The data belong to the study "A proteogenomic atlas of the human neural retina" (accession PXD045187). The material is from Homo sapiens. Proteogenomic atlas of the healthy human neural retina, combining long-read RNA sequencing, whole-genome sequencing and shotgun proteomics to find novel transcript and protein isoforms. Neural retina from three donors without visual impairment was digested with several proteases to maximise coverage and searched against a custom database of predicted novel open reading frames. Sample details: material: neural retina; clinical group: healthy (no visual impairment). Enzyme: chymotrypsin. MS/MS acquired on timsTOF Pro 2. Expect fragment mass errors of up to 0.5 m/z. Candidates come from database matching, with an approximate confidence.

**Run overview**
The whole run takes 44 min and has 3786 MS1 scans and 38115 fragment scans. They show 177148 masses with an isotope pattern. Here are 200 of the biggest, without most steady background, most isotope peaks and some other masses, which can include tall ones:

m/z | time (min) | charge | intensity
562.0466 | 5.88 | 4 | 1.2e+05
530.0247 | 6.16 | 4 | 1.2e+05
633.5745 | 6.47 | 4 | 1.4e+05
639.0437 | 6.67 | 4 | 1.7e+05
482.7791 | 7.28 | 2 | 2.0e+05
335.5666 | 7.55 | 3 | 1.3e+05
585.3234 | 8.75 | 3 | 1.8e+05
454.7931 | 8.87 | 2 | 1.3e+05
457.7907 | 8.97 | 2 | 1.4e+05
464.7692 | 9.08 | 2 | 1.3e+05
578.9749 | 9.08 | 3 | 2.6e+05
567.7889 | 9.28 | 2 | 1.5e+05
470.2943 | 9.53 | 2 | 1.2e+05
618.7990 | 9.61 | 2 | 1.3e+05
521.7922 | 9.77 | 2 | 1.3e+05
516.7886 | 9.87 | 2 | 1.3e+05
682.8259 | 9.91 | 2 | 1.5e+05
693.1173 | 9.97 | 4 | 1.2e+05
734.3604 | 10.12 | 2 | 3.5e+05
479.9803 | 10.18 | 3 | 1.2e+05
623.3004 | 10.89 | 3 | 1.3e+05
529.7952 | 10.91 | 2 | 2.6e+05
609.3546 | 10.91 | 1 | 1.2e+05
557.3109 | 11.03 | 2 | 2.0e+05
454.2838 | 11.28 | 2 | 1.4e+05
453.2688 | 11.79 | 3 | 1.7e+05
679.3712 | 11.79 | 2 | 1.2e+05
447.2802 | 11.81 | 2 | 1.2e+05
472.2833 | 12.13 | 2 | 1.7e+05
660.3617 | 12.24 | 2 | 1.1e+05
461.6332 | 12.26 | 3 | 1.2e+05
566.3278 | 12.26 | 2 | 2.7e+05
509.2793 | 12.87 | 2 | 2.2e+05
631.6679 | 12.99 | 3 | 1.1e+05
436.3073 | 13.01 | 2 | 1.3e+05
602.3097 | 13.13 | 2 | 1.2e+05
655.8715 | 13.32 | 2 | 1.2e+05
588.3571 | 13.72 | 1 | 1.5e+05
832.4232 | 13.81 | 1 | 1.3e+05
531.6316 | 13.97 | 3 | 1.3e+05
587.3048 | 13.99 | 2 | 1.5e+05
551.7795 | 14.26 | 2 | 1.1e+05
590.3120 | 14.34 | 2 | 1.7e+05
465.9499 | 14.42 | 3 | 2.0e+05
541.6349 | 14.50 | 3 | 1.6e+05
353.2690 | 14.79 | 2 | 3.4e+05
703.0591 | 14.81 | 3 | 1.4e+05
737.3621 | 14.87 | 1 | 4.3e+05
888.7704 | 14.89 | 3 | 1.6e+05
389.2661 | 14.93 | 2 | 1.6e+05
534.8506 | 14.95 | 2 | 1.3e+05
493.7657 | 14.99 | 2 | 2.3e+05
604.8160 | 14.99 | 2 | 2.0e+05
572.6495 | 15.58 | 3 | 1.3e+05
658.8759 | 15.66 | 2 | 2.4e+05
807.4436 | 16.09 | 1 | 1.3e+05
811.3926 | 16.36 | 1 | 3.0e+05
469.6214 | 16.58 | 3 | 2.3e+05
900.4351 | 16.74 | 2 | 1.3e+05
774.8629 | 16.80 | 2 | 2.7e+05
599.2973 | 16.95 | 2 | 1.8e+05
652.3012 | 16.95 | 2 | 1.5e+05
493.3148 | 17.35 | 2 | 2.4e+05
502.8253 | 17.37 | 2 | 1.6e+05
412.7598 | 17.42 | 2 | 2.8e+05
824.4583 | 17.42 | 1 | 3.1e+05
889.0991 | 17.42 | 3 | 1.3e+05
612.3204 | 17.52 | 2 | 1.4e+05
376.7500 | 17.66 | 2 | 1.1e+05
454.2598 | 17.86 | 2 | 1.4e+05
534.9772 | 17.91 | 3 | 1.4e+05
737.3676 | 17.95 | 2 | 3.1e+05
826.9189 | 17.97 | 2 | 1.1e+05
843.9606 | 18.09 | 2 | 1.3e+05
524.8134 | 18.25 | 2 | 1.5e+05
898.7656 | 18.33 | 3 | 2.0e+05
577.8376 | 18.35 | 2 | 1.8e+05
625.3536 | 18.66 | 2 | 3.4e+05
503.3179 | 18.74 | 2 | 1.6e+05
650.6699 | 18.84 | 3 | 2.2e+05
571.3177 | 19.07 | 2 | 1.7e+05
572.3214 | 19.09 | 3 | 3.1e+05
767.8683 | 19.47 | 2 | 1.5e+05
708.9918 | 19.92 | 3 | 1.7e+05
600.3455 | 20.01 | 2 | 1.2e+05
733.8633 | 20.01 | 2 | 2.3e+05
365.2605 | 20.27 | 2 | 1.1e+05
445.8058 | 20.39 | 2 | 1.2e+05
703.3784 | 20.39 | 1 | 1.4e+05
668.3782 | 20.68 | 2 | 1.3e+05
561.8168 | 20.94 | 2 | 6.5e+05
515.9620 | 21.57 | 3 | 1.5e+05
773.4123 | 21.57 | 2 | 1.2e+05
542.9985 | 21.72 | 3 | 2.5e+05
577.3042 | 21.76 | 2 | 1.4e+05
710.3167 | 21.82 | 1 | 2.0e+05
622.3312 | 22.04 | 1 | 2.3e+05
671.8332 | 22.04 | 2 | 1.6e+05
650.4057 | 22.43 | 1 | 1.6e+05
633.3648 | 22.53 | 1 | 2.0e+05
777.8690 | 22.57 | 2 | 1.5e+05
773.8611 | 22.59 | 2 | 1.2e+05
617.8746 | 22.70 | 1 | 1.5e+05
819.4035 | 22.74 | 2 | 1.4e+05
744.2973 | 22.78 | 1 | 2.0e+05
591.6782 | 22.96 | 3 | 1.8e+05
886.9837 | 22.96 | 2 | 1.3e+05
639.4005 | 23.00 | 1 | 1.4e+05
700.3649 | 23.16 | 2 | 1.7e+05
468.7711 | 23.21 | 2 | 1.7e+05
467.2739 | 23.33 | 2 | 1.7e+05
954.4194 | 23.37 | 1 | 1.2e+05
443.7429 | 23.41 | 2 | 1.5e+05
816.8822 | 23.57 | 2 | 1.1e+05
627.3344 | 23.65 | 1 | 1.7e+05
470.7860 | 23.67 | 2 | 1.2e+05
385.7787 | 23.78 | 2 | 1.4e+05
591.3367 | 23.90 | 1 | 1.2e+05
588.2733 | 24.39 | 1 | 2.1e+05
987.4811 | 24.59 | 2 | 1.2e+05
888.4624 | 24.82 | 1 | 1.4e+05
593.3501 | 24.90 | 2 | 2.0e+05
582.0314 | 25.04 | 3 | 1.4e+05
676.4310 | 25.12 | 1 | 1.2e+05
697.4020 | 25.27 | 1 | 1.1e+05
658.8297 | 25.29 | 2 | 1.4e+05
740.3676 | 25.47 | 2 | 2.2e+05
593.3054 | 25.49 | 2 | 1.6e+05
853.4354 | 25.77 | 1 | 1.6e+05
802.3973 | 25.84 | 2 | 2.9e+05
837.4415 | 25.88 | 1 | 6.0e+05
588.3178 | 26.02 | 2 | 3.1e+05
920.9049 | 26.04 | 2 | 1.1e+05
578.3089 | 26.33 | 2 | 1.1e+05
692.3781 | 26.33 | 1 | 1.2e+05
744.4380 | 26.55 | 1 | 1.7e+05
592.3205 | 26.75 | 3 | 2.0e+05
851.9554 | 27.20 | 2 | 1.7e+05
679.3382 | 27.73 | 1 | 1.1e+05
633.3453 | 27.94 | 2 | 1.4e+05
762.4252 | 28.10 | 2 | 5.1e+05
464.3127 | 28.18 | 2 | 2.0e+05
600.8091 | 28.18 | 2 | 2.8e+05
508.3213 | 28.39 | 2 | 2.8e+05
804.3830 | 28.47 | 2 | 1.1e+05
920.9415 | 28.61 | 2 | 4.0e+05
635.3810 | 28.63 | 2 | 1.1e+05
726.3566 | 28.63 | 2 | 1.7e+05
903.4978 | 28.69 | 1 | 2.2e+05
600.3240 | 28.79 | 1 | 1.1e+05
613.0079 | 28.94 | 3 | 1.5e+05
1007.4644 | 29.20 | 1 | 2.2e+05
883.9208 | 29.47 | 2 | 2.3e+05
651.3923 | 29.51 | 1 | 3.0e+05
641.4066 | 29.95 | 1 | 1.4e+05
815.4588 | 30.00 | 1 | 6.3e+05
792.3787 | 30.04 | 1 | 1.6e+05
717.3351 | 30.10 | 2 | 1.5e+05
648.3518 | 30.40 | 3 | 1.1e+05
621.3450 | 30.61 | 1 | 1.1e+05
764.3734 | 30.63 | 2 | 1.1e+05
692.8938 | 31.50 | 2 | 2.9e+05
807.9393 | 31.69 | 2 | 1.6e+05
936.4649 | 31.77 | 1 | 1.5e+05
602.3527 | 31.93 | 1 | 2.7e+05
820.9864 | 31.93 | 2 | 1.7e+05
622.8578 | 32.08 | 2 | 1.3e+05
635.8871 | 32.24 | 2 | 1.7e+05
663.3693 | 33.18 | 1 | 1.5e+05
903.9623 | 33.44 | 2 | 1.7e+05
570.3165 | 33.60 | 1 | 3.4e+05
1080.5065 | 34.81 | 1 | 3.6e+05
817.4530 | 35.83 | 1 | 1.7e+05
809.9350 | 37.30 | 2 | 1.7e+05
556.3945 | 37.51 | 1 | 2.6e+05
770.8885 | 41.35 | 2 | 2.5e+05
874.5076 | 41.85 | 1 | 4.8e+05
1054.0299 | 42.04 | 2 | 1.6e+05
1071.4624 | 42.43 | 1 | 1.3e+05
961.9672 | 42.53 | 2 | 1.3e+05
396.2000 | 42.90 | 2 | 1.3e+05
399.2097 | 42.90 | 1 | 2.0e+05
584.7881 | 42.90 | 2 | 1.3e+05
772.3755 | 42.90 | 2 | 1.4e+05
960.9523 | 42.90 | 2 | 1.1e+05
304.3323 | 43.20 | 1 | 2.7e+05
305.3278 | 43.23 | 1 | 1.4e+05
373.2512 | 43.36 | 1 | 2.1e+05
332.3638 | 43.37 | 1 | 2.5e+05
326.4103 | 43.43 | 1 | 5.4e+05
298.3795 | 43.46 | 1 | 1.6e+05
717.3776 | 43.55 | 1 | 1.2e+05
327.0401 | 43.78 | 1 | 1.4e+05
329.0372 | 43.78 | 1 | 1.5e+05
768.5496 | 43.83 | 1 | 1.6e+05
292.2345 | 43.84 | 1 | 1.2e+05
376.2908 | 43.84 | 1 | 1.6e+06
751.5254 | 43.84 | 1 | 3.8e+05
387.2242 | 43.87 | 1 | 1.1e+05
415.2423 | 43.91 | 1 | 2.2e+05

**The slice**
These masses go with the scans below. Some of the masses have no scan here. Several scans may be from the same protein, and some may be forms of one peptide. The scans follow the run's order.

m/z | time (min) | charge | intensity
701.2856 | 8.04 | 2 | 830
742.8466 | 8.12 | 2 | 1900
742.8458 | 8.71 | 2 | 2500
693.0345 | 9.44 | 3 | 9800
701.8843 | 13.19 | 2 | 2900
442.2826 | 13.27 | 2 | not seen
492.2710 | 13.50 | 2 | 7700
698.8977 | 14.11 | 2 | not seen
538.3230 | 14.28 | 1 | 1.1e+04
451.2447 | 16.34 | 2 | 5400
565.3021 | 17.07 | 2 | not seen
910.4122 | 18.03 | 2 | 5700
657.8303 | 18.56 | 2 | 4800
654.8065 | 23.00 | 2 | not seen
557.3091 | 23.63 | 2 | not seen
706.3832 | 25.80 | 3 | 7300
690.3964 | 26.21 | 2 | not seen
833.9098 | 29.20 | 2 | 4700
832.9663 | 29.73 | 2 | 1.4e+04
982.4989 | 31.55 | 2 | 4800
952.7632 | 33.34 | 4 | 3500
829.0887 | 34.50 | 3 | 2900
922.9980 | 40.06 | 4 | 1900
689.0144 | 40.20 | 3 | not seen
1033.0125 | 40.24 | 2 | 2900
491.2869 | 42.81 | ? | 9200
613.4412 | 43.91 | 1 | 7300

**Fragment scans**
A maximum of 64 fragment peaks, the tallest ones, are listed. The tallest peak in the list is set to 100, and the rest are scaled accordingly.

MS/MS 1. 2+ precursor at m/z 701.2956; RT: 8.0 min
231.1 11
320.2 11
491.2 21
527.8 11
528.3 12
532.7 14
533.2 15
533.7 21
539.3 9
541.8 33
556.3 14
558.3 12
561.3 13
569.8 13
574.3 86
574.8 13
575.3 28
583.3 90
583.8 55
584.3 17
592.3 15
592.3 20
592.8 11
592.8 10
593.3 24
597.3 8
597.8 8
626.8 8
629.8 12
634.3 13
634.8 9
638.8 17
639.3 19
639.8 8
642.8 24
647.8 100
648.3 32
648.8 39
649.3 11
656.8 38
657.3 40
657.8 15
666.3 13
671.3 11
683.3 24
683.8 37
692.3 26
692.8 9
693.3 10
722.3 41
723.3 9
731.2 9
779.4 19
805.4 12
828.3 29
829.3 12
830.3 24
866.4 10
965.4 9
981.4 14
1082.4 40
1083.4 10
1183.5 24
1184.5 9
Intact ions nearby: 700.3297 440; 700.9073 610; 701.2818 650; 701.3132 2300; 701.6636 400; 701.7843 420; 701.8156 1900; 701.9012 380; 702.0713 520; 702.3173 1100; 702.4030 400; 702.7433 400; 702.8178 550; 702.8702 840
Assignments: 320.2 y3; 541.8 b12++; 593.3 b7; 656.8 b14++ or y14-H2O++; 692.3 precursor-H2O++; 722.3 b8; 723.3 b8 iso1; 779.4 b9; 866.4 b10; 965.4 y10; 981.4 b11; 1082.4 b12; 1083.4 b12 iso1; 1183.5 b13; 1184.5 b13 iso1
Proposed peptides:
* ANGGHGVEGSDTTEA, probability 0.99

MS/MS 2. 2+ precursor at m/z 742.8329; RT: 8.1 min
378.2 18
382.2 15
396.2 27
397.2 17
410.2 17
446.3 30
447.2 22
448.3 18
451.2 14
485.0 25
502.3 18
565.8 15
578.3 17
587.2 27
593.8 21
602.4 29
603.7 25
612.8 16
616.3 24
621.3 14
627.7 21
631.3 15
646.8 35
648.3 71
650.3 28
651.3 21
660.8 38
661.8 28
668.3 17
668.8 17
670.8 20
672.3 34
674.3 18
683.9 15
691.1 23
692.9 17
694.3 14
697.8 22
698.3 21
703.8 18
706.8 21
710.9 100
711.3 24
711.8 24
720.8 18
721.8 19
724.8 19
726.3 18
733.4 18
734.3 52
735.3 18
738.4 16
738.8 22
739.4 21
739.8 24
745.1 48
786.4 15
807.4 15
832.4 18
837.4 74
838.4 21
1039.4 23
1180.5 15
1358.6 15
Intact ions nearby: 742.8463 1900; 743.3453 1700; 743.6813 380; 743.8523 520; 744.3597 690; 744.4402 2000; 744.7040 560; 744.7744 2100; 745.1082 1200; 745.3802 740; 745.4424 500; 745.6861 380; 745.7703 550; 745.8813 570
Assignments: 378.2 y3-H2O; 396.2 y3; 446.3 b4; 631.3 b6-NH3; 648.3 b6; 832.4 b8; 837.4 y7; 838.4 y7 iso1; 1039.4 y9
Proposed peptides:
* KTTDMAPSKETEM[Oxidation], probability 0.45
* something unlisted, probability 0.55

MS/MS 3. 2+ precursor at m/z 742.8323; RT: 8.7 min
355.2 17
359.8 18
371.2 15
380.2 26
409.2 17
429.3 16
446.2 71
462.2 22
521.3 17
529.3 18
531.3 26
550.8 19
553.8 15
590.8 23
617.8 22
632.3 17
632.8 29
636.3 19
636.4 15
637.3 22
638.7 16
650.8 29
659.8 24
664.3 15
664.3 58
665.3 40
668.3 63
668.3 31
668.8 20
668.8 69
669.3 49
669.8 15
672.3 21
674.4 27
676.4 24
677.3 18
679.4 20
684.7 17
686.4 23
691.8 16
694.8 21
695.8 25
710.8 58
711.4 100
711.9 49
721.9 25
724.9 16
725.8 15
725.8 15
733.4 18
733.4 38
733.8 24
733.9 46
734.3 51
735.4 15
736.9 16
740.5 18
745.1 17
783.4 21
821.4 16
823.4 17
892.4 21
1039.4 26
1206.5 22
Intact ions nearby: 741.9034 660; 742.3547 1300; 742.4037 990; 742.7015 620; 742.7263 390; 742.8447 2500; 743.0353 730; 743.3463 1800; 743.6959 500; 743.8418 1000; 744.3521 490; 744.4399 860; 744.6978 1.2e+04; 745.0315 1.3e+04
Assignments: 380.2 y3; 429.3 b4-NH3; 446.2 b4; 637.3 y5; 664.3 b6; 668.3 b12++; 733.9 precursor-H2O++; 821.4 y7; 892.4 y8; 1039.4 y9; 1206.5 b11
Proposed peptides:
* KTTDM[Oxidation]APSKETEM, probability 0.98

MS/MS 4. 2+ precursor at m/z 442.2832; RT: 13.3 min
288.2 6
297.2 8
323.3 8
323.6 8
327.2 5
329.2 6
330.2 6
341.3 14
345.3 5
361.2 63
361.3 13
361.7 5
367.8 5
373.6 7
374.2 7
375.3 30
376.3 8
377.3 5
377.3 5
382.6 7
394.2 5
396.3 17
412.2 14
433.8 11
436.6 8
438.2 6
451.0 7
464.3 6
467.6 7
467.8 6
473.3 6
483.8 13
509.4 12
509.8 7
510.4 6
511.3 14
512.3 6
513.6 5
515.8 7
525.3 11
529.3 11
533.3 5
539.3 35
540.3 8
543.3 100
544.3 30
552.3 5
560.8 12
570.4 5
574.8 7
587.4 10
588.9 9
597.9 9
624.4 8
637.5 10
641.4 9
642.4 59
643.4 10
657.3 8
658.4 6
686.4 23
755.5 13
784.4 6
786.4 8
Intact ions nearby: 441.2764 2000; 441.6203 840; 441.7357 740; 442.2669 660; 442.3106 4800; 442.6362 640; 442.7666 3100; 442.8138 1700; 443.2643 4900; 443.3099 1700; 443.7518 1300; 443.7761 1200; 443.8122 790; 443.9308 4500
Assignments: 323.3 b3-H2O; 341.3 b3; 375.3 y3; 376.3 y3 iso1; 438.2 b4; 509.4 b5; 525.3 y5-H2O; 543.3 y5; 544.3 y5 iso1; 624.4 y6-H2O; 637.5 b6; 642.4 y6; 643.4 y6 iso1; 755.5 y7
Proposed peptides:
* KIVPAKDL, probability 0.98

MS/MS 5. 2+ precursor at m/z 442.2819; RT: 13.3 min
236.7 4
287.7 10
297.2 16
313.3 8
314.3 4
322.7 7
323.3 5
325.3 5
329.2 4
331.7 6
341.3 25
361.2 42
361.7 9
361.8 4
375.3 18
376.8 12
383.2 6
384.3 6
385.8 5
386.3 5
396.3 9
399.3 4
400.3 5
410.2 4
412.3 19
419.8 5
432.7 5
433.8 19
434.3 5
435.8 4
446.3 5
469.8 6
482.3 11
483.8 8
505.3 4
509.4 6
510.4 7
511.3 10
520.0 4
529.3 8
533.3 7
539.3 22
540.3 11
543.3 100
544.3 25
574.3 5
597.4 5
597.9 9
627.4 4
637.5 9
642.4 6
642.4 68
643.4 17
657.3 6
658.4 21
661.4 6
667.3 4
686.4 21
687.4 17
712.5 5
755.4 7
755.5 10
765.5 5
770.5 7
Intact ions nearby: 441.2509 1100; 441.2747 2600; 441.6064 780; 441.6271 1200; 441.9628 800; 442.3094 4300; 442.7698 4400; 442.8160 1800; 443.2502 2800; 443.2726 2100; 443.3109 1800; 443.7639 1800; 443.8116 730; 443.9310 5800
The same precursor as scan 4 and at about the same time. Shared peaks include scan 4's b3, b5, b6, y3, y5, y6 and y7.
Assignments: 313.3 a3; 323.3 b3-H2O; 341.3 b3; 375.3 y3; 376.8 b7++; 446.3 y4; 509.4 b5; 543.3 y5; 544.3 y5 iso1; 637.5 b6; 642.4 y6; 643.4 y6 iso1; 755.5 y7
Proposed peptides:
* KIVPAKDL, probability 0.90
* LKVPAKVE, probability 0.10
Different peptides fit this precursor.

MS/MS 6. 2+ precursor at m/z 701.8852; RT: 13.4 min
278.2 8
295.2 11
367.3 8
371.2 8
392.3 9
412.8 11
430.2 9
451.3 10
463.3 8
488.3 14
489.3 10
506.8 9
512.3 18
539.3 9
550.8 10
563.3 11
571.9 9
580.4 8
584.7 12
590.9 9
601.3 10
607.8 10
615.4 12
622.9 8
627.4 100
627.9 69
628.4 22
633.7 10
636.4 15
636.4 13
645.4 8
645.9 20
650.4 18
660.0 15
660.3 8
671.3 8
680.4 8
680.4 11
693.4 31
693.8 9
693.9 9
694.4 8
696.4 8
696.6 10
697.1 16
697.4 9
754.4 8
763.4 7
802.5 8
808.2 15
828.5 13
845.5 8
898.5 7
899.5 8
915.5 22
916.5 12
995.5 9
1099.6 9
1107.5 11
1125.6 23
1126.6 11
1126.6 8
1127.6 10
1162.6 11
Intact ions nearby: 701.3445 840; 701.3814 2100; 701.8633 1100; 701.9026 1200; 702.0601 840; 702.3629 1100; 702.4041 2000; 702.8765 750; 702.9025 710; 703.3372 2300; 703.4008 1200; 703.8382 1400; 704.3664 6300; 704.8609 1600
Assignments: 278.2 y2; 371.2 b3; 488.3 y4; 601.3 b5; 627.4 b11++; 645.4 y11++; 693.4 precursor-H2O++; 802.5 y7; 828.5 b7; 898.5 b8-NH3; 915.5 b8; 916.5 b8 iso1; 995.5 b9-NH3; 1107.5 b10-H2O; 1125.6 b10; 1126.6 b10 iso1
Proposed peptides:
* LKETERASPIKM, probability 0.99

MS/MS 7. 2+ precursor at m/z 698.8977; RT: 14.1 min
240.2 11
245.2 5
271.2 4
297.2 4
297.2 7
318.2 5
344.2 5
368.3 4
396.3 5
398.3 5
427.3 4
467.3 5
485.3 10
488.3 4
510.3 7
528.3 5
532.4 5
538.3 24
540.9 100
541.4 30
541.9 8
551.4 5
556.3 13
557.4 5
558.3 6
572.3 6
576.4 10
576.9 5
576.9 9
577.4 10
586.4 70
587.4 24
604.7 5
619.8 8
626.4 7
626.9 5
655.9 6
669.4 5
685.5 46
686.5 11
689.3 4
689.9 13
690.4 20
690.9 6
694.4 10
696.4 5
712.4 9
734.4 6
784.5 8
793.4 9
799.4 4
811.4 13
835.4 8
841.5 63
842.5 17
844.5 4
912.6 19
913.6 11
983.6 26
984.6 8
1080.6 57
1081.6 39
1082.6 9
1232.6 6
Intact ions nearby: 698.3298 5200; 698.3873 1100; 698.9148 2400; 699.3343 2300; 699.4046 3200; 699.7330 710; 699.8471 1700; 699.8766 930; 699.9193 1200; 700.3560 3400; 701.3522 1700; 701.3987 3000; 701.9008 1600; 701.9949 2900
Assignments: 396.3 b5-H2O; 467.3 b6-H2O; 485.3 b6; 528.3 a7; 538.3 b7-H2O; 540.9 y11++; 556.3 b7; 557.4 b7 iso1; 576.4 y12++ or b13++; 586.4 y5; 587.4 y5 iso1; 626.9 y13++; 685.5 y6; 686.5 y6 iso1; 689.9 precursor-H2O++; 694.4 b9-H2O; 712.4 b9; 784.5 y7; 793.4 b10-H2O; 811.4 b10; 841.5 y8; 842.5 y8 iso1; 912.6 y9; 913.6 y9 iso1; 983.6 y10; 984.6 y10 iso1; 1080.6 y11; 1081.6 y11 iso1; 1232.6 b14-H2O
Proposed peptides:
* SGTAPAAGVVPSRVK, probability 0.99

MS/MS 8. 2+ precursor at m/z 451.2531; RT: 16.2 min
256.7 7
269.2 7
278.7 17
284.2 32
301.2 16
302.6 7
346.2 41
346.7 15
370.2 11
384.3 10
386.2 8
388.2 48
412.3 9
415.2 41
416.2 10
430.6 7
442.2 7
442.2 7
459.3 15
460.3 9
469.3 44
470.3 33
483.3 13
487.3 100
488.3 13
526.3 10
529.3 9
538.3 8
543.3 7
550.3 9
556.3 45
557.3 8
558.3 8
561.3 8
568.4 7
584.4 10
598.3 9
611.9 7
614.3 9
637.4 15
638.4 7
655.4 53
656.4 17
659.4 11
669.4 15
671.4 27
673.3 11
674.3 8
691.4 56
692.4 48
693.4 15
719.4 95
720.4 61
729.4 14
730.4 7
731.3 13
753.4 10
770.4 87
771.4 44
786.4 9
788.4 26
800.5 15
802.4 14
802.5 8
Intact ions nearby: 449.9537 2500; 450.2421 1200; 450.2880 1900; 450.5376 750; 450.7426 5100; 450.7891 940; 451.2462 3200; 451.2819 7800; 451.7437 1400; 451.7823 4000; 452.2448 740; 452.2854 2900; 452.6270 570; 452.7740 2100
Assignments: 284.2 b3-NH3; 301.2 b3; 370.2 b4-H2O; 388.2 b4; 415.2 y4; 416.2 y4 iso1; 442.2 precursor-H2O++; 459.3 a5; 469.3 b5-H2O; 487.3 b5; 488.3 b5 iso1; 584.4 b6; 637.4 b7-H2O; 655.4 b7; 656.4 b7 iso1; 729.4 y7; 730.4 y7 iso1; 753.4 b8-NH3; 770.4 b8; 771.4 b8 iso1; 800.5 y8
Proposed peptides:
* TAKSVPADL, probability 0.98

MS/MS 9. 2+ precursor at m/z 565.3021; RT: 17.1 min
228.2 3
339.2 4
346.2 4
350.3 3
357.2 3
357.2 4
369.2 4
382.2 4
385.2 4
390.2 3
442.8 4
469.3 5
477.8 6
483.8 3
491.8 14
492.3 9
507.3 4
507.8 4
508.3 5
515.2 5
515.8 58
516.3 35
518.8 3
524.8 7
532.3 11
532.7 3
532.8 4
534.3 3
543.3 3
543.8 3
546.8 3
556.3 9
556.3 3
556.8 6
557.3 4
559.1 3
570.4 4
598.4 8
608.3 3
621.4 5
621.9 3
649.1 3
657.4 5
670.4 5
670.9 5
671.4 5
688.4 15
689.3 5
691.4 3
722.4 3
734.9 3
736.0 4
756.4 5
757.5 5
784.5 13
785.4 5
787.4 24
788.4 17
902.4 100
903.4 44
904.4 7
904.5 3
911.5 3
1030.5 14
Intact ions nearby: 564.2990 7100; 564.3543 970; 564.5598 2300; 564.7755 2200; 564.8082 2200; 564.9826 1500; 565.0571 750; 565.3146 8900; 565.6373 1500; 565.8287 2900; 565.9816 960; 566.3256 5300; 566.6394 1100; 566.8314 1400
Assignments: 228.2 b2; 346.2 y3; 491.8 b8++; 515.8 y8++; 532.3 y4; 556.3 precursor-H2O++; 570.4 a5; 598.4 b5; 670.4 y5-H2O; 688.4 y5; 689.3 y5 iso1; 784.5 b6; 785.4 b6 iso1; 787.4 y6; 902.4 y7; 903.4 y7 iso1; 1030.5 y8
Proposed peptides:
* VKDVRWPTE, probability 0.99

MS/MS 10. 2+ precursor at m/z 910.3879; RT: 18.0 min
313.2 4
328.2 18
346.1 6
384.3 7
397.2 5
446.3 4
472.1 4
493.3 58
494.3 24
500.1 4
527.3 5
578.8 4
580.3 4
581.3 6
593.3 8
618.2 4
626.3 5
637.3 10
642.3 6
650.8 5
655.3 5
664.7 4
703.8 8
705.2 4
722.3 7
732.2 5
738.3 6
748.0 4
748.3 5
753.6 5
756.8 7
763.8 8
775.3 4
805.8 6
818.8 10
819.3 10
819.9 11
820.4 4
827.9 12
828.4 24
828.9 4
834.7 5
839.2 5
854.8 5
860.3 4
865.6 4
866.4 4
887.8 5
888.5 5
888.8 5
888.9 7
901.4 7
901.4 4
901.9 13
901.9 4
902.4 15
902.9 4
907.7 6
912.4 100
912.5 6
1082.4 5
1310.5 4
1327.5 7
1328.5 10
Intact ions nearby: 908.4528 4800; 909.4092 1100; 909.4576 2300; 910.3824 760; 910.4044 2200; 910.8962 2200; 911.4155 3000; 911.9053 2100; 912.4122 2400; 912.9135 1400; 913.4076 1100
Assignments: 493.3 y4; 494.3 b6; 580.3 y5; 593.3 b7; 637.3 y6; 703.8 b16-H2O++; 722.3 b8; 738.3 y7; 818.8 b18-H2O++; 827.9 b18++; 866.4 b10; 901.4 precursor-H2O++; 1082.4 b12; 1310.5 b15-NH3; 1327.5 b15
Proposed peptides:
* ANGGHGVEGSDTTGSPTEF, probability 0.99

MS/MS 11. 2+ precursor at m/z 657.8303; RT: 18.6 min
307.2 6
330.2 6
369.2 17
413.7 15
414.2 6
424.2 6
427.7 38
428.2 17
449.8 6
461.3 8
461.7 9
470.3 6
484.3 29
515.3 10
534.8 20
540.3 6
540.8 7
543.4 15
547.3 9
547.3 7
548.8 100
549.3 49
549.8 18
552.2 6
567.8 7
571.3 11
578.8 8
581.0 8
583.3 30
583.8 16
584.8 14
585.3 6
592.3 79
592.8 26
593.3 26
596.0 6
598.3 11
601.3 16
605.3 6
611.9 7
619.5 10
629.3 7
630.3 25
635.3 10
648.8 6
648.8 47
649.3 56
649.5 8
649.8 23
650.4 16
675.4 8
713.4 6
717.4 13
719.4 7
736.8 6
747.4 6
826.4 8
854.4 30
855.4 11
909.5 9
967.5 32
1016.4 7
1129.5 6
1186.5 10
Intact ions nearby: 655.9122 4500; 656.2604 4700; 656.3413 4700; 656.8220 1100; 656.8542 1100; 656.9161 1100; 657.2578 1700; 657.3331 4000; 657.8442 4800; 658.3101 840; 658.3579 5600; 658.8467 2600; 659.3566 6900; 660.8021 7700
Assignments: 330.2 y3-H2O; 369.2 b4-NH3; 427.7 b8++; 461.3 y4; 484.3 b9++; 515.3 b5; 548.8 b10++; 592.3 b11++; 598.3 y5; 630.3 b6; 648.8 precursor-H2O++; 717.4 b7; 854.4 b8; 855.4 b8 iso1; 967.5 b9; 1016.4 y9; 1129.5 y10; 1186.5 y11
Proposed peptides:
* KGISEDSHLESL, probability 0.99

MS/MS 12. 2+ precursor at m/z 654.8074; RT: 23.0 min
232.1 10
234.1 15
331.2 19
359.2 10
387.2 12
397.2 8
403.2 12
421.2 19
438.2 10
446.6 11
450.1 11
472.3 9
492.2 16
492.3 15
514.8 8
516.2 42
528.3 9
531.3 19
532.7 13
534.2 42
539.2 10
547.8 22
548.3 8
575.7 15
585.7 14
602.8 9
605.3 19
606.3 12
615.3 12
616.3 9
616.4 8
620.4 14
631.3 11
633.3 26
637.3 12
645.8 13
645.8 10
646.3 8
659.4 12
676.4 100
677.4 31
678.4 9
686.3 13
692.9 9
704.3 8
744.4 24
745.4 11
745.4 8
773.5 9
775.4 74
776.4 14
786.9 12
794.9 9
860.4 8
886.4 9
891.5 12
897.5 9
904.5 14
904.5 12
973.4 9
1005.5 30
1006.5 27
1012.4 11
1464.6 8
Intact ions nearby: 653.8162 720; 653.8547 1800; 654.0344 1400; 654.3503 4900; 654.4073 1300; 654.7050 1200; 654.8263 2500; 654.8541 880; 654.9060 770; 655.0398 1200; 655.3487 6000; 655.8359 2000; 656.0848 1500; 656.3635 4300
Assignments: 387.2 b4-H2O; 403.2 y3-H2O; 421.2 y3; 492.2 y4; 516.2 b5-H2O; 534.2 b5; 605.3 y5; 615.3 b6-H2O; 633.3 b6; 645.8 precursor-H2O++; 659.4 y6-NH3; 676.4 y6; 677.4 y6 iso1; 686.3 b7-H2O; 704.3 b7; 775.4 y7; 776.4 y7 iso1; 860.4 a9; 886.4 y8-H2O; 904.5 y8; 1005.5 y9
Proposed peptides:
* SSETEVALARDM, probability 0.99

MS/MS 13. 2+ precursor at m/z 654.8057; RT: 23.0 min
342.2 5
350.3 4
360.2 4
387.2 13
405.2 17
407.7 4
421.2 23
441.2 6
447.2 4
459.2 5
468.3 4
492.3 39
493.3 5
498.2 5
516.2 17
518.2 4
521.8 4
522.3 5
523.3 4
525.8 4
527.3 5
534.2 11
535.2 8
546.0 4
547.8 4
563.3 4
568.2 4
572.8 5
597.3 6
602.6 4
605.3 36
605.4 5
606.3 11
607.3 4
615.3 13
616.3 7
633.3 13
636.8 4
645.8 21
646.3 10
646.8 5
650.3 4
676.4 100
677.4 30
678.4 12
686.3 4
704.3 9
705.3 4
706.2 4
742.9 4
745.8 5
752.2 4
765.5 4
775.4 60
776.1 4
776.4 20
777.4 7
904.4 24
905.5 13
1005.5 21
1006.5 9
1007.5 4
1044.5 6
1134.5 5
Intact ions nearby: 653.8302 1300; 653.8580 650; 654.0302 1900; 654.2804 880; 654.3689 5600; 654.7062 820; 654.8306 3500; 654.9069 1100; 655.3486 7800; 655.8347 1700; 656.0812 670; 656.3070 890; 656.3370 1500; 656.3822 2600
Same precursor as scan 12 and at about the same time. Shared peaks include scan 12's b7, y3, y4, y5, y6, y7, y8 and y9.
Assignments: 387.2 b4-H2O; 405.2 b4; 421.2 y3; 492.3 y4; 493.3 y4 iso1; 516.2 b5-H2O; 534.2 b5; 605.3 y5; 615.3 b6-H2O; 616.3 b6-H2O iso1; 633.3 b6; 645.8 precursor-H2O++; 676.4 y6; 677.4 y6 iso1; 686.3 b7-H2O; 704.3 b7; 705.3 b7 iso1; 775.4 y7; 904.4 y8; 905.5 y8 iso1; 1005.5 y9; 1006.5 y9 iso1; 1044.5 b10; 1134.5 y10
Proposed peptides:
* SSETEVALARDM, probability 0.99

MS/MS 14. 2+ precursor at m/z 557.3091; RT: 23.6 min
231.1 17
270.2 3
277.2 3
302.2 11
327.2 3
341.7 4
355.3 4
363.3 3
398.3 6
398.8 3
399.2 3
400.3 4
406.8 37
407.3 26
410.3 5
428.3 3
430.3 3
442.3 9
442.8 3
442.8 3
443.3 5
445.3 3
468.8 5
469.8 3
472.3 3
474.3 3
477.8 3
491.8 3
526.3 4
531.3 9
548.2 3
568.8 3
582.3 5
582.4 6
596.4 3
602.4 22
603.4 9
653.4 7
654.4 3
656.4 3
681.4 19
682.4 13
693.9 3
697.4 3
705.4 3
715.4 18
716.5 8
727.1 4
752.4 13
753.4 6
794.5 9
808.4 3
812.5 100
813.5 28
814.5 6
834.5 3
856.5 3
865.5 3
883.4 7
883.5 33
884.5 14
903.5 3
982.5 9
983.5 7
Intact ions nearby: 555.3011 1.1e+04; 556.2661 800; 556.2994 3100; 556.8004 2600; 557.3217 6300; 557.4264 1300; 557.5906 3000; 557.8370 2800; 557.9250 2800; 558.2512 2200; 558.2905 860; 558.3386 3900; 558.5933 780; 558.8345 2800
Assignments: 231.1 b2 or y2; 270.2 y3-H2O; 302.2 b3; 399.2 b4; 406.8 y8++; 442.3 y9++ or b9++; 531.3 y5; 602.4 y6; 603.4 y6 iso1; 697.4 y7-H2O; 715.4 y7; 716.5 y7 iso1; 794.5 y8-H2O; 808.4 b8-H2O; 812.5 y8; 813.5 y8 iso1; 883.5 y9; 884.5 y9 iso1; 982.5 b10
Proposed peptides:
* TEAPLAKDGVL, probability 0.99

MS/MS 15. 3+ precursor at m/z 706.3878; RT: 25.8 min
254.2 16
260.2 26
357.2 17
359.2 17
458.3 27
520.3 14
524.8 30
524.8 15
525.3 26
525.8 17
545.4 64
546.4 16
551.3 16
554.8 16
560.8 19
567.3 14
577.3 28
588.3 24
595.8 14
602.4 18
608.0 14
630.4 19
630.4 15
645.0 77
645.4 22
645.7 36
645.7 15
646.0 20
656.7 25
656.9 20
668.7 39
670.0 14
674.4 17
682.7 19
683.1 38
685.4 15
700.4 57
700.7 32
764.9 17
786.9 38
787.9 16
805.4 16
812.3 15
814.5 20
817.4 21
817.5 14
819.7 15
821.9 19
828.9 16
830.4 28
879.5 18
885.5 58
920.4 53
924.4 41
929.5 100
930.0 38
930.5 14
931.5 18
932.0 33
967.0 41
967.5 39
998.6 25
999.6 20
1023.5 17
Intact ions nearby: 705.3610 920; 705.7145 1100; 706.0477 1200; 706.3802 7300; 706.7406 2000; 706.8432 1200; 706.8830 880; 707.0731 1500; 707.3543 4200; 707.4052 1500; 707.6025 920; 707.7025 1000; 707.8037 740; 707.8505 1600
Assignments: 260.2 y2; 357.2 b4; 458.3 y4; 524.8 y9++; 545.4 y5; 546.4 y5 iso1; 645.0 y18+++; 656.9 b13++; 674.4 y6; 683.1 y19+++; 700.4 precursor-H2O+++; 786.9 b15++; 805.4 y7; 814.5 b8; 830.4 b16++; 885.5 b9; 920.4 y8; 929.5 b18++; 932.0 y17++; 967.0 y18++; 998.6 b10
Proposed peptides:
* ALATKTEVALAKDMESPTKL, probability 0.99

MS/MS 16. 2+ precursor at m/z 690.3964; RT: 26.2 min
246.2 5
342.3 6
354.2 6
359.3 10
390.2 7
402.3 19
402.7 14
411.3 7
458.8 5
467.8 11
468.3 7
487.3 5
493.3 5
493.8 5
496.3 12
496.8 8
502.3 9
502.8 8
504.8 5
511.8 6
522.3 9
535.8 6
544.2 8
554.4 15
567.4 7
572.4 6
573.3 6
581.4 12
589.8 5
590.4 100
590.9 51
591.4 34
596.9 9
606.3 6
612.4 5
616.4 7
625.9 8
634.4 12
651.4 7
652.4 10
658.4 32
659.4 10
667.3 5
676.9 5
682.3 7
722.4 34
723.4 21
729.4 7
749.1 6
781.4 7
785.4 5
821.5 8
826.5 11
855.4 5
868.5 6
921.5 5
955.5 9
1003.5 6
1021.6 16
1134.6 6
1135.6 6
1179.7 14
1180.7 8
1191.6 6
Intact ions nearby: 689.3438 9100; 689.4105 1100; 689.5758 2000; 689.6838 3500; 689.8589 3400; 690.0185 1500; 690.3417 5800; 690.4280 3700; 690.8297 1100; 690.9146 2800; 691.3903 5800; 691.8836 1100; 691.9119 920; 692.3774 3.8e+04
Assignments: 246.2 y3; 342.3 y4-NH3; 359.3 y4; 554.4 b5; 581.4 y12-H2O++; 590.4 y12++; 634.4 b6-NH3; 651.4 b6; 658.4 y7; 659.4 y7 iso1; 722.4 b7; 723.4 b7 iso1; 729.4 y8; 826.5 y9; 1003.5 b10-H2O; 1021.6 b10; 1134.6 b11; 1179.7 y12; 1180.7 y12 iso1; 1191.6 b12
Proposed peptides:
* SLPKQPAPTTIGGL, probability 0.99

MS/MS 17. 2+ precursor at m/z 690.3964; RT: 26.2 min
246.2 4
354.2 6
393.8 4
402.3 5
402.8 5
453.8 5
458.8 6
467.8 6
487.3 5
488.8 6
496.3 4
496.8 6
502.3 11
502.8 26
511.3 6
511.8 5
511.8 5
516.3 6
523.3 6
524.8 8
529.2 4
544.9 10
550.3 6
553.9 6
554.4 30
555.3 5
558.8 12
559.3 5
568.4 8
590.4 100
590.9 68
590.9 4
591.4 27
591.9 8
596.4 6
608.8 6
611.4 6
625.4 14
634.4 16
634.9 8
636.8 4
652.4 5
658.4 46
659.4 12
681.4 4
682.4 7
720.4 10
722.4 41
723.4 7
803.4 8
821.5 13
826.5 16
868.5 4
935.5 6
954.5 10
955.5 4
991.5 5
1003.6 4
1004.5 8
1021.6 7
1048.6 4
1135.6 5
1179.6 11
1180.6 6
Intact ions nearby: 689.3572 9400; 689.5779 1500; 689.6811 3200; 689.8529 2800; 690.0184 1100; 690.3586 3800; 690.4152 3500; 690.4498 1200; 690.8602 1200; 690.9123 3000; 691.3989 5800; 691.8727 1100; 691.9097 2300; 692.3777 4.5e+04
The same precursor as scan 16 and at about the same time. Recurring here: scan 16's b5, b7, b10, y3, y7, y9, y12 and y12++.
Assignments: 246.2 y3; 502.3 b10-H2O++; 554.4 b5; 555.3 b5 iso1; 558.8 b11-H2O++; 590.4 y12++; 634.4 b6-NH3; 658.4 y7; 659.4 y7 iso1; 681.4 precursor-H2O++; 722.4 b7; 723.4 b7 iso1; 826.5 y9; 954.5 y10; 955.5 y10 iso1; 1003.6 b10-H2O; 1004.5 b10-NH3; 1021.6 b10; 1179.6 y12; 1180.6 y12 iso1
Proposed peptides:
* SLPKQPAPTTIGGL, probability 0.99

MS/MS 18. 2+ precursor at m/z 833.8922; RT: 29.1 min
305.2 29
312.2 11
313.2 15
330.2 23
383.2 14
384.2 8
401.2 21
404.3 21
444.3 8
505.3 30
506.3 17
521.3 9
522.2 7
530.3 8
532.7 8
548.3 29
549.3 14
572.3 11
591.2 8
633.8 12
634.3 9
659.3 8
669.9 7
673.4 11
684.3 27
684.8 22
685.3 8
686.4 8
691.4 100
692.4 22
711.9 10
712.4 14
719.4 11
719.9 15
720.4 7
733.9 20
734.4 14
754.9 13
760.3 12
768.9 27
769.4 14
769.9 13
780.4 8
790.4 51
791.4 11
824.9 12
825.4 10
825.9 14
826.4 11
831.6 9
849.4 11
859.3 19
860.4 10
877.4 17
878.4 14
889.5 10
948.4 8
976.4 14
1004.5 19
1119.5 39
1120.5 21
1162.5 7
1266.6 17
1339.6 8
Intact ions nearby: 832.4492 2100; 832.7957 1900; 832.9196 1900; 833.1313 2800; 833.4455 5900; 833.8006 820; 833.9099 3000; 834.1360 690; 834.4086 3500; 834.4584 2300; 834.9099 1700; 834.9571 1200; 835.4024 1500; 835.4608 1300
Assignments: 305.2 y3; 312.2 b3-H2O; 330.2 b3; 383.2 b4-H2O; 401.2 b4; 404.3 y4; 505.3 y5; 530.3 b5-H2O; 548.3 b5; 549.3 b5 iso1; 633.8 y12++; 634.3 y6; 673.4 y7-H2O; 691.4 y7; 692.4 y7 iso1; 733.9 y14++; 760.3 b7-H2O; 769.4 y15++; 790.4 y8; 791.4 y8 iso1; 824.9 precursor-H2O++; 849.4 a8; 859.3 b8-H2O; 860.4 b8-H2O iso1; 877.4 b8; 889.5 y9; 948.4 a9; 976.4 b9; 1004.5 y10; 1119.5 y11; 1120.5 y11 iso1; 1162.5 b11; 1266.6 y12
Proposed peptides:
* EAEAFDDVVGETVGKT, probability 0.99

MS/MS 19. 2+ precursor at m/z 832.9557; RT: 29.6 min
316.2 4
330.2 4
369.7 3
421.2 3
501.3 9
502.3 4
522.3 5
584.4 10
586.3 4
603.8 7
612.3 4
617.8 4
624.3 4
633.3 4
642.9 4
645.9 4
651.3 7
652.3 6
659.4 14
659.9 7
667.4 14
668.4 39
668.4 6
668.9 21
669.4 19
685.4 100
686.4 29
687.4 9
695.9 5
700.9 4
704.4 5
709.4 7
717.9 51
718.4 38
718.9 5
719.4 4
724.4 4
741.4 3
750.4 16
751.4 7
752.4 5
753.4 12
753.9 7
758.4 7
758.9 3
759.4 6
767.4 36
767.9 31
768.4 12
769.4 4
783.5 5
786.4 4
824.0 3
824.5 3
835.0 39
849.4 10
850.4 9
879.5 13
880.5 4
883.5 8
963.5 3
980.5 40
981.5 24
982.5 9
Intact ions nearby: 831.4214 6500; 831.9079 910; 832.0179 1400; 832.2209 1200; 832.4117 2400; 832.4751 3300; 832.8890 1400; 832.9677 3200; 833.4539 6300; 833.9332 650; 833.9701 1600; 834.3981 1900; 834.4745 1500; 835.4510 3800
Assignments: 330.2 y3; 584.4 b6; 667.4 b7-H2O; 668.4 b7-NH3 or b13++; 685.4 b7; 686.4 b7 iso1; 717.9 b14++; 767.4 b15++; 786.4 y7; 824.0 precursor-H2O++; 879.5 b9; 880.5 b9 iso1; 883.5 y8; 980.5 y9; 981.5 y9 iso1
Proposed peptides:
* ALGKDVTPPPETEVVL, probability 0.99

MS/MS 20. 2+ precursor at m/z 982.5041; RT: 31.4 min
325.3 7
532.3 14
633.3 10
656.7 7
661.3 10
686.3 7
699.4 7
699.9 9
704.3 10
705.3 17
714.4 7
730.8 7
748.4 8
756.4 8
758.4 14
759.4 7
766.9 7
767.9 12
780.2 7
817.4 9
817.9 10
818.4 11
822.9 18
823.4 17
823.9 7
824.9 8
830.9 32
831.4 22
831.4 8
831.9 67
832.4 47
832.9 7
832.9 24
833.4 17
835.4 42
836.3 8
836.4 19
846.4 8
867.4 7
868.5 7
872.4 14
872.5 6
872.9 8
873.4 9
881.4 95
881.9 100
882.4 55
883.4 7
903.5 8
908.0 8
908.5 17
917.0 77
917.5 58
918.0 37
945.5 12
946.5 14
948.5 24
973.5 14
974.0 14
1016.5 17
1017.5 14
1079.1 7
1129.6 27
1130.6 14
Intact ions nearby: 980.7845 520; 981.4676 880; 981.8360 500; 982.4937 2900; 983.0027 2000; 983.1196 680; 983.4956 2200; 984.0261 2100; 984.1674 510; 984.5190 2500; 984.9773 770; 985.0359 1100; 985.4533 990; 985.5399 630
Assignments: 532.3 y5; 661.3 y6; 748.4 y7; 817.4 y8-H2O; 818.4 a8; 831.9 b16++; 835.4 y8; 836.3 y8 iso1; 846.4 b8; 867.4 y17++; 881.4 b17++; 917.0 b18++; 945.5 b9; 948.5 y9; 973.5 precursor-H2O++; 1016.5 b10; 1017.5 b10 iso1; 1129.6 b11; 1130.6 b11 iso1
Proposed peptides:
* TEISSAEKVALSSETEVAL, probability 0.99

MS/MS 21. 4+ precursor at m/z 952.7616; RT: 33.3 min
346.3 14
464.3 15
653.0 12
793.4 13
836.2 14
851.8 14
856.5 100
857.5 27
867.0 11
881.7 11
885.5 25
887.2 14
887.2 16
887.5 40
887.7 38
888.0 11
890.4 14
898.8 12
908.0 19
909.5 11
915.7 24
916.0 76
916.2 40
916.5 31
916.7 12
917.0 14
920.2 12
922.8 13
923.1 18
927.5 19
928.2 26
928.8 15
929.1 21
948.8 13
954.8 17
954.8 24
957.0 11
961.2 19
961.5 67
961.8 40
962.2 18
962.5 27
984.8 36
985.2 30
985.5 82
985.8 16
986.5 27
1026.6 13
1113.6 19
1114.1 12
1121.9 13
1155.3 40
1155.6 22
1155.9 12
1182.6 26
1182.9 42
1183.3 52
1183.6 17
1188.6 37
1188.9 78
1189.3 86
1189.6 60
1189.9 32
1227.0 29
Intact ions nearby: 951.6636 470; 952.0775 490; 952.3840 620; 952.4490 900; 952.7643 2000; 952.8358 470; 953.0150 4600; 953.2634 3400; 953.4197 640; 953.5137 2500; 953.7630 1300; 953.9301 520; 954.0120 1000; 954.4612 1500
Assignments: 346.3 y3; 464.3 y9++; 851.8 b23+++; 856.5 y8; 857.5 y8 iso1; 885.5 b24+++; 898.8 y17++; 909.5 y9-H2O; 927.5 y9; 961.5 b26+++; 985.2 b27+++; 1026.6 y10; 1113.6 b20++; 1155.3 b32+++; 1155.6 y11; 1188.9 b33+++
Proposed peptides:
* VKDVRWPTETDVSSAKNVVLPTETEVAPAKDVTLL, probability 0.90

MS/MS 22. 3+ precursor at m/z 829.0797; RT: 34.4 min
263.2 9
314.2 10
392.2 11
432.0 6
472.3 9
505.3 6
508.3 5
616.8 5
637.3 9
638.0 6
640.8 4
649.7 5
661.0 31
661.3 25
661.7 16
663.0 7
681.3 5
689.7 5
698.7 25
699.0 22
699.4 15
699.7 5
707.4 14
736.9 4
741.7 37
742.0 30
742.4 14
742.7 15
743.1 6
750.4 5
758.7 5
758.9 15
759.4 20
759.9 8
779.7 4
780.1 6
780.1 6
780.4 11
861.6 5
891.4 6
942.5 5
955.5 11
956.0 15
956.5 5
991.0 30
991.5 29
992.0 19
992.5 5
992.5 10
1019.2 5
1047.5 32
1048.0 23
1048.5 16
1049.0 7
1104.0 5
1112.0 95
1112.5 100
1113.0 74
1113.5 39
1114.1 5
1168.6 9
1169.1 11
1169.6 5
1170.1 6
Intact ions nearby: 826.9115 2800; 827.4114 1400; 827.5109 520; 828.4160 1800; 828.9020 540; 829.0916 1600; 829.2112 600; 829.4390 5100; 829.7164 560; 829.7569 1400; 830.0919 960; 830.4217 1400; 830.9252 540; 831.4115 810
Assignments: 263.2 y2; 314.2 b3; 392.2 y3; 505.3 y4; 508.3 b9++; 637.3 b17+++; 661.0 b18+++; 698.7 b19+++; 741.7 b20+++; 758.9 b13++; 891.4 b16++; 956.0 b17++; 991.0 b18++; 1047.5 b19++; 1112.5 b20++; 1169.1 b21++
Proposed peptides:
* ELAKEIEMASEERPPAQALEIM, probability 0.99

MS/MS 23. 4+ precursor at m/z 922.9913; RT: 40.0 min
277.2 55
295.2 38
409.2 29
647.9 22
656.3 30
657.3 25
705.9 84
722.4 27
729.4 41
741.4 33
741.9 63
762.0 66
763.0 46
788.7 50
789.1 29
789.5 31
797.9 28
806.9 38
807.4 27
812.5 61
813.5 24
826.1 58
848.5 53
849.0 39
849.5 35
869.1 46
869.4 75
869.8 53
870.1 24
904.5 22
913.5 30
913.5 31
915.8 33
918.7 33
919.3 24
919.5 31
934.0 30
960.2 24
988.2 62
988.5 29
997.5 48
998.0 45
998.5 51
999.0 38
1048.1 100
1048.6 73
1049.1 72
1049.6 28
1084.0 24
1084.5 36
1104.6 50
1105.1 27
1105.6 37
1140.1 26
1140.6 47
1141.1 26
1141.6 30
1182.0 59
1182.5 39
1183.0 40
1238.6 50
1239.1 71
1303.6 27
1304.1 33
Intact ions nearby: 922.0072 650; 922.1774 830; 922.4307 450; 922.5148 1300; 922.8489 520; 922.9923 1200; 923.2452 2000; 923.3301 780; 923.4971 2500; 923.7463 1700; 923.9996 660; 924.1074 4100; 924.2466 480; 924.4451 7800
Assignments: 656.3 b11++; 705.9 b12++; 741.4 b13++; 789.1 b14-H2O++; 797.9 b14++; 807.4 b7-H2O; 812.5 y8; 813.5 y8 iso1; 848.5 b15++; 904.5 b8-H2O; 918.7 precursor-H2O++++; 960.2 b26+++; 988.2 y28+++; 997.5 y19++; 1048.1 y20++; 1084.5 b19++; 1104.6 y21++; 1140.6 y22++; 1182.5 b10
Proposed peptides:
* IKNVC[Carbamidomethyl]LPPEMEVALTEDQVPALKTEAPLAKDGVL, probability 0.90

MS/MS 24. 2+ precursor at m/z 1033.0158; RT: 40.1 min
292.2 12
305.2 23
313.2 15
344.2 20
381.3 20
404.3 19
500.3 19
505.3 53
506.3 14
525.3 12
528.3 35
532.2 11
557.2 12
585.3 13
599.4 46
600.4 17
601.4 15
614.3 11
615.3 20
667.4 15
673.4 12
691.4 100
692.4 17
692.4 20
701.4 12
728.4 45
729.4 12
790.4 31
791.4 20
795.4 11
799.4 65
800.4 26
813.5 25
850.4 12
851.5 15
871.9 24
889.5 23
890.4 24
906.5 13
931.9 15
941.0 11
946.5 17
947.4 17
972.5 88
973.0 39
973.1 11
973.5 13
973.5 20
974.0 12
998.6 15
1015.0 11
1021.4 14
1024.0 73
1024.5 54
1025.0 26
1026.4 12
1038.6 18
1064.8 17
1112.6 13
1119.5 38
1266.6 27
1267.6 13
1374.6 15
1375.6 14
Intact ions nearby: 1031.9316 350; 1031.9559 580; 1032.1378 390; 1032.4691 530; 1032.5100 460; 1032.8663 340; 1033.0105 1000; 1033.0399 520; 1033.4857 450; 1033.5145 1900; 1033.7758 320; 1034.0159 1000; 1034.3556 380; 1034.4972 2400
Relative to scan 18, the neutral mass is about 398.25 Da heavier. Recurring here: scan 18's y3, y4, y5, y7, y8, y9, y11 and y12. Moved by the same mass: that scan's b3 to 728.4 (b7 here), b4 to 799.4 (b8 here), b5 to 946.5 (b9 here), b9 to 1374.6 (b13 here).
Assignments: 305.2 y3; 381.3 b4-H2O; 404.3 y4; 500.3 a5; 505.3 y5; 506.3 y5 iso1; 528.3 b5; 599.4 b6; 600.4 b6 iso1; 673.4 y7-H2O; 691.4 y7; 692.4 y7 iso1; 728.4 b7; 729.4 b7 iso1; 790.4 y8; 791.4 y8 iso1; 799.4 b8; 800.4 b8 iso1; 889.5 y9; 890.4 y17++; 941.0 y18++; 946.5 b9; 1024.0 precursor-H2O++; 1119.5 y11; 1266.6 y12; 1267.6 y12 iso1; 1374.6 b13; 1375.6 b13 iso1
Proposed peptides:
* IATLEAEAFDDVVGETVGKT, probability 0.99

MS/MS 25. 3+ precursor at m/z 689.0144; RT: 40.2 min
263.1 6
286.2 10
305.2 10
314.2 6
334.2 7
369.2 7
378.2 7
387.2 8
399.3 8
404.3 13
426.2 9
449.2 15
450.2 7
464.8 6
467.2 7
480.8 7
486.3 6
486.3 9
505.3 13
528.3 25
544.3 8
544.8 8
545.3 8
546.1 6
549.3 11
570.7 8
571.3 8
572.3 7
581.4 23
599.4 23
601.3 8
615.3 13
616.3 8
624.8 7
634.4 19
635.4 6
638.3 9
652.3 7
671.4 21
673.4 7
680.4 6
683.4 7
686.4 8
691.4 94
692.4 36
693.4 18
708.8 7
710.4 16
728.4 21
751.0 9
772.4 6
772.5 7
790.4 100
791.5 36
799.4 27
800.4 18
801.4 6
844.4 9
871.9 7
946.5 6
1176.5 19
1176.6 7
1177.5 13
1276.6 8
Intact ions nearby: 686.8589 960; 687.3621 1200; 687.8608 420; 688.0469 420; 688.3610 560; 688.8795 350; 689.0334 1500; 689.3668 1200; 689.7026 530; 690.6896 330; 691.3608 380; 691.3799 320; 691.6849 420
The same neutral mass as scan 24, at another charge and at about the same time. Recurring here: that scan's b7, b8, b9, y3, y4, y5, y7 and y8.
Assignments: 286.2 b3; 305.2 y3; 387.2 y4-NH3; 399.3 b4; 404.3 y4; 505.3 y5; 528.3 b5; 581.4 b6-H2O; 599.4 b6; 624.8 y12-H2O++; 634.4 y6; 635.4 y6 iso1; 638.3 b12++; 673.4 y7-H2O; 691.4 y7; 692.4 y7 iso1; 710.4 b7-H2O; 728.4 b7; 790.4 y8; 791.5 y8 iso1; 799.4 b8; 800.4 b8 iso1; 871.9 b17-H2O++; 946.5 b9; 1176.5 b11
Proposed peptides:
* IATLEAEAFDDVVGETVGKT, probability 0.99

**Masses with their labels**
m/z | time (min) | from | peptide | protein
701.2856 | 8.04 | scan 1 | ANGGHGVEGSDTTEA | a variant or close relative of MAP4
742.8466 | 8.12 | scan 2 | KTTDMAPSKETEM[Oxidation] (only a guess) | MAP4, if the peptide is right
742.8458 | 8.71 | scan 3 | KTTDM[Oxidation]APSKETEM | MAP4
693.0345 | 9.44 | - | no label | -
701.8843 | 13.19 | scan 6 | LKETERASPIKM | MAP4
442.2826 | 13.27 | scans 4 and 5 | KIVPAKDL | MAP4
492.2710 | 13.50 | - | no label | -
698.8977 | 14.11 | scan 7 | SGTAPAAGVVPSRVK | MAP4
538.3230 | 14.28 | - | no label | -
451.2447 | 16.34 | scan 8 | TAKSVPADL | MAP4
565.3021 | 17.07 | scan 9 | VKDVRWPTE | MAP4
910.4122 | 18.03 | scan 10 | ANGGHGVEGSDTTGSPTEF | MAP4
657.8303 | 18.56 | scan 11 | KGISEDSHLESL | MAP4
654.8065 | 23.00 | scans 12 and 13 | SSETEVALARDM | MAP4
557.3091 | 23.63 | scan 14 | TEAPLAKDGVL | MAP4
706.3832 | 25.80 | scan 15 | ALATKTEVALAKDMESPTKL | MAP4
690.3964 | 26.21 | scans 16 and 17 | SLPKQPAPTTIGGL | MAP4
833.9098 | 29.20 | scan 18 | EAEAFDDVVGETVGKT | MAP4
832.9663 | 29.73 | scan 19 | ALGKDVTPPPETEVVL | MAP4
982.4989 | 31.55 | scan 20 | TEISSAEKVALSSETEVAL | MAP4
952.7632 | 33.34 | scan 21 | VKDVRWPTETDVSSAKNVVLPTETEVAPAKDVTLL | MAP4
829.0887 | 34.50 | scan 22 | ELAKEIEMASEERPPAQALEIM | MAP4
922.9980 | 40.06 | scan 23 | IKNVC[Carbamidomethyl]LPPEMEVALTEDQVPALKTEAPLAKDGVL | MAP4
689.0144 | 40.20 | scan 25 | IATLEAEAFDDVVGETVGKT | MAP4
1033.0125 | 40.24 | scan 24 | IATLEAEAFDDVVGETVGKT | MAP4
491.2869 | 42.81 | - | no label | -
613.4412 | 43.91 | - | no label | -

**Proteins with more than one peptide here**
- Scans 1, 3, 4, 5, 6, 7, 8, 9, 10, 11, 12, 13, 14, 15, 16, 17, 18, 19, 20, 21, 22, 23, 24 and 25: 20 peptides of Microtubule-associated protein 4 (MAP4, P27816) or of its close relatives. Scan 2 may belong here too.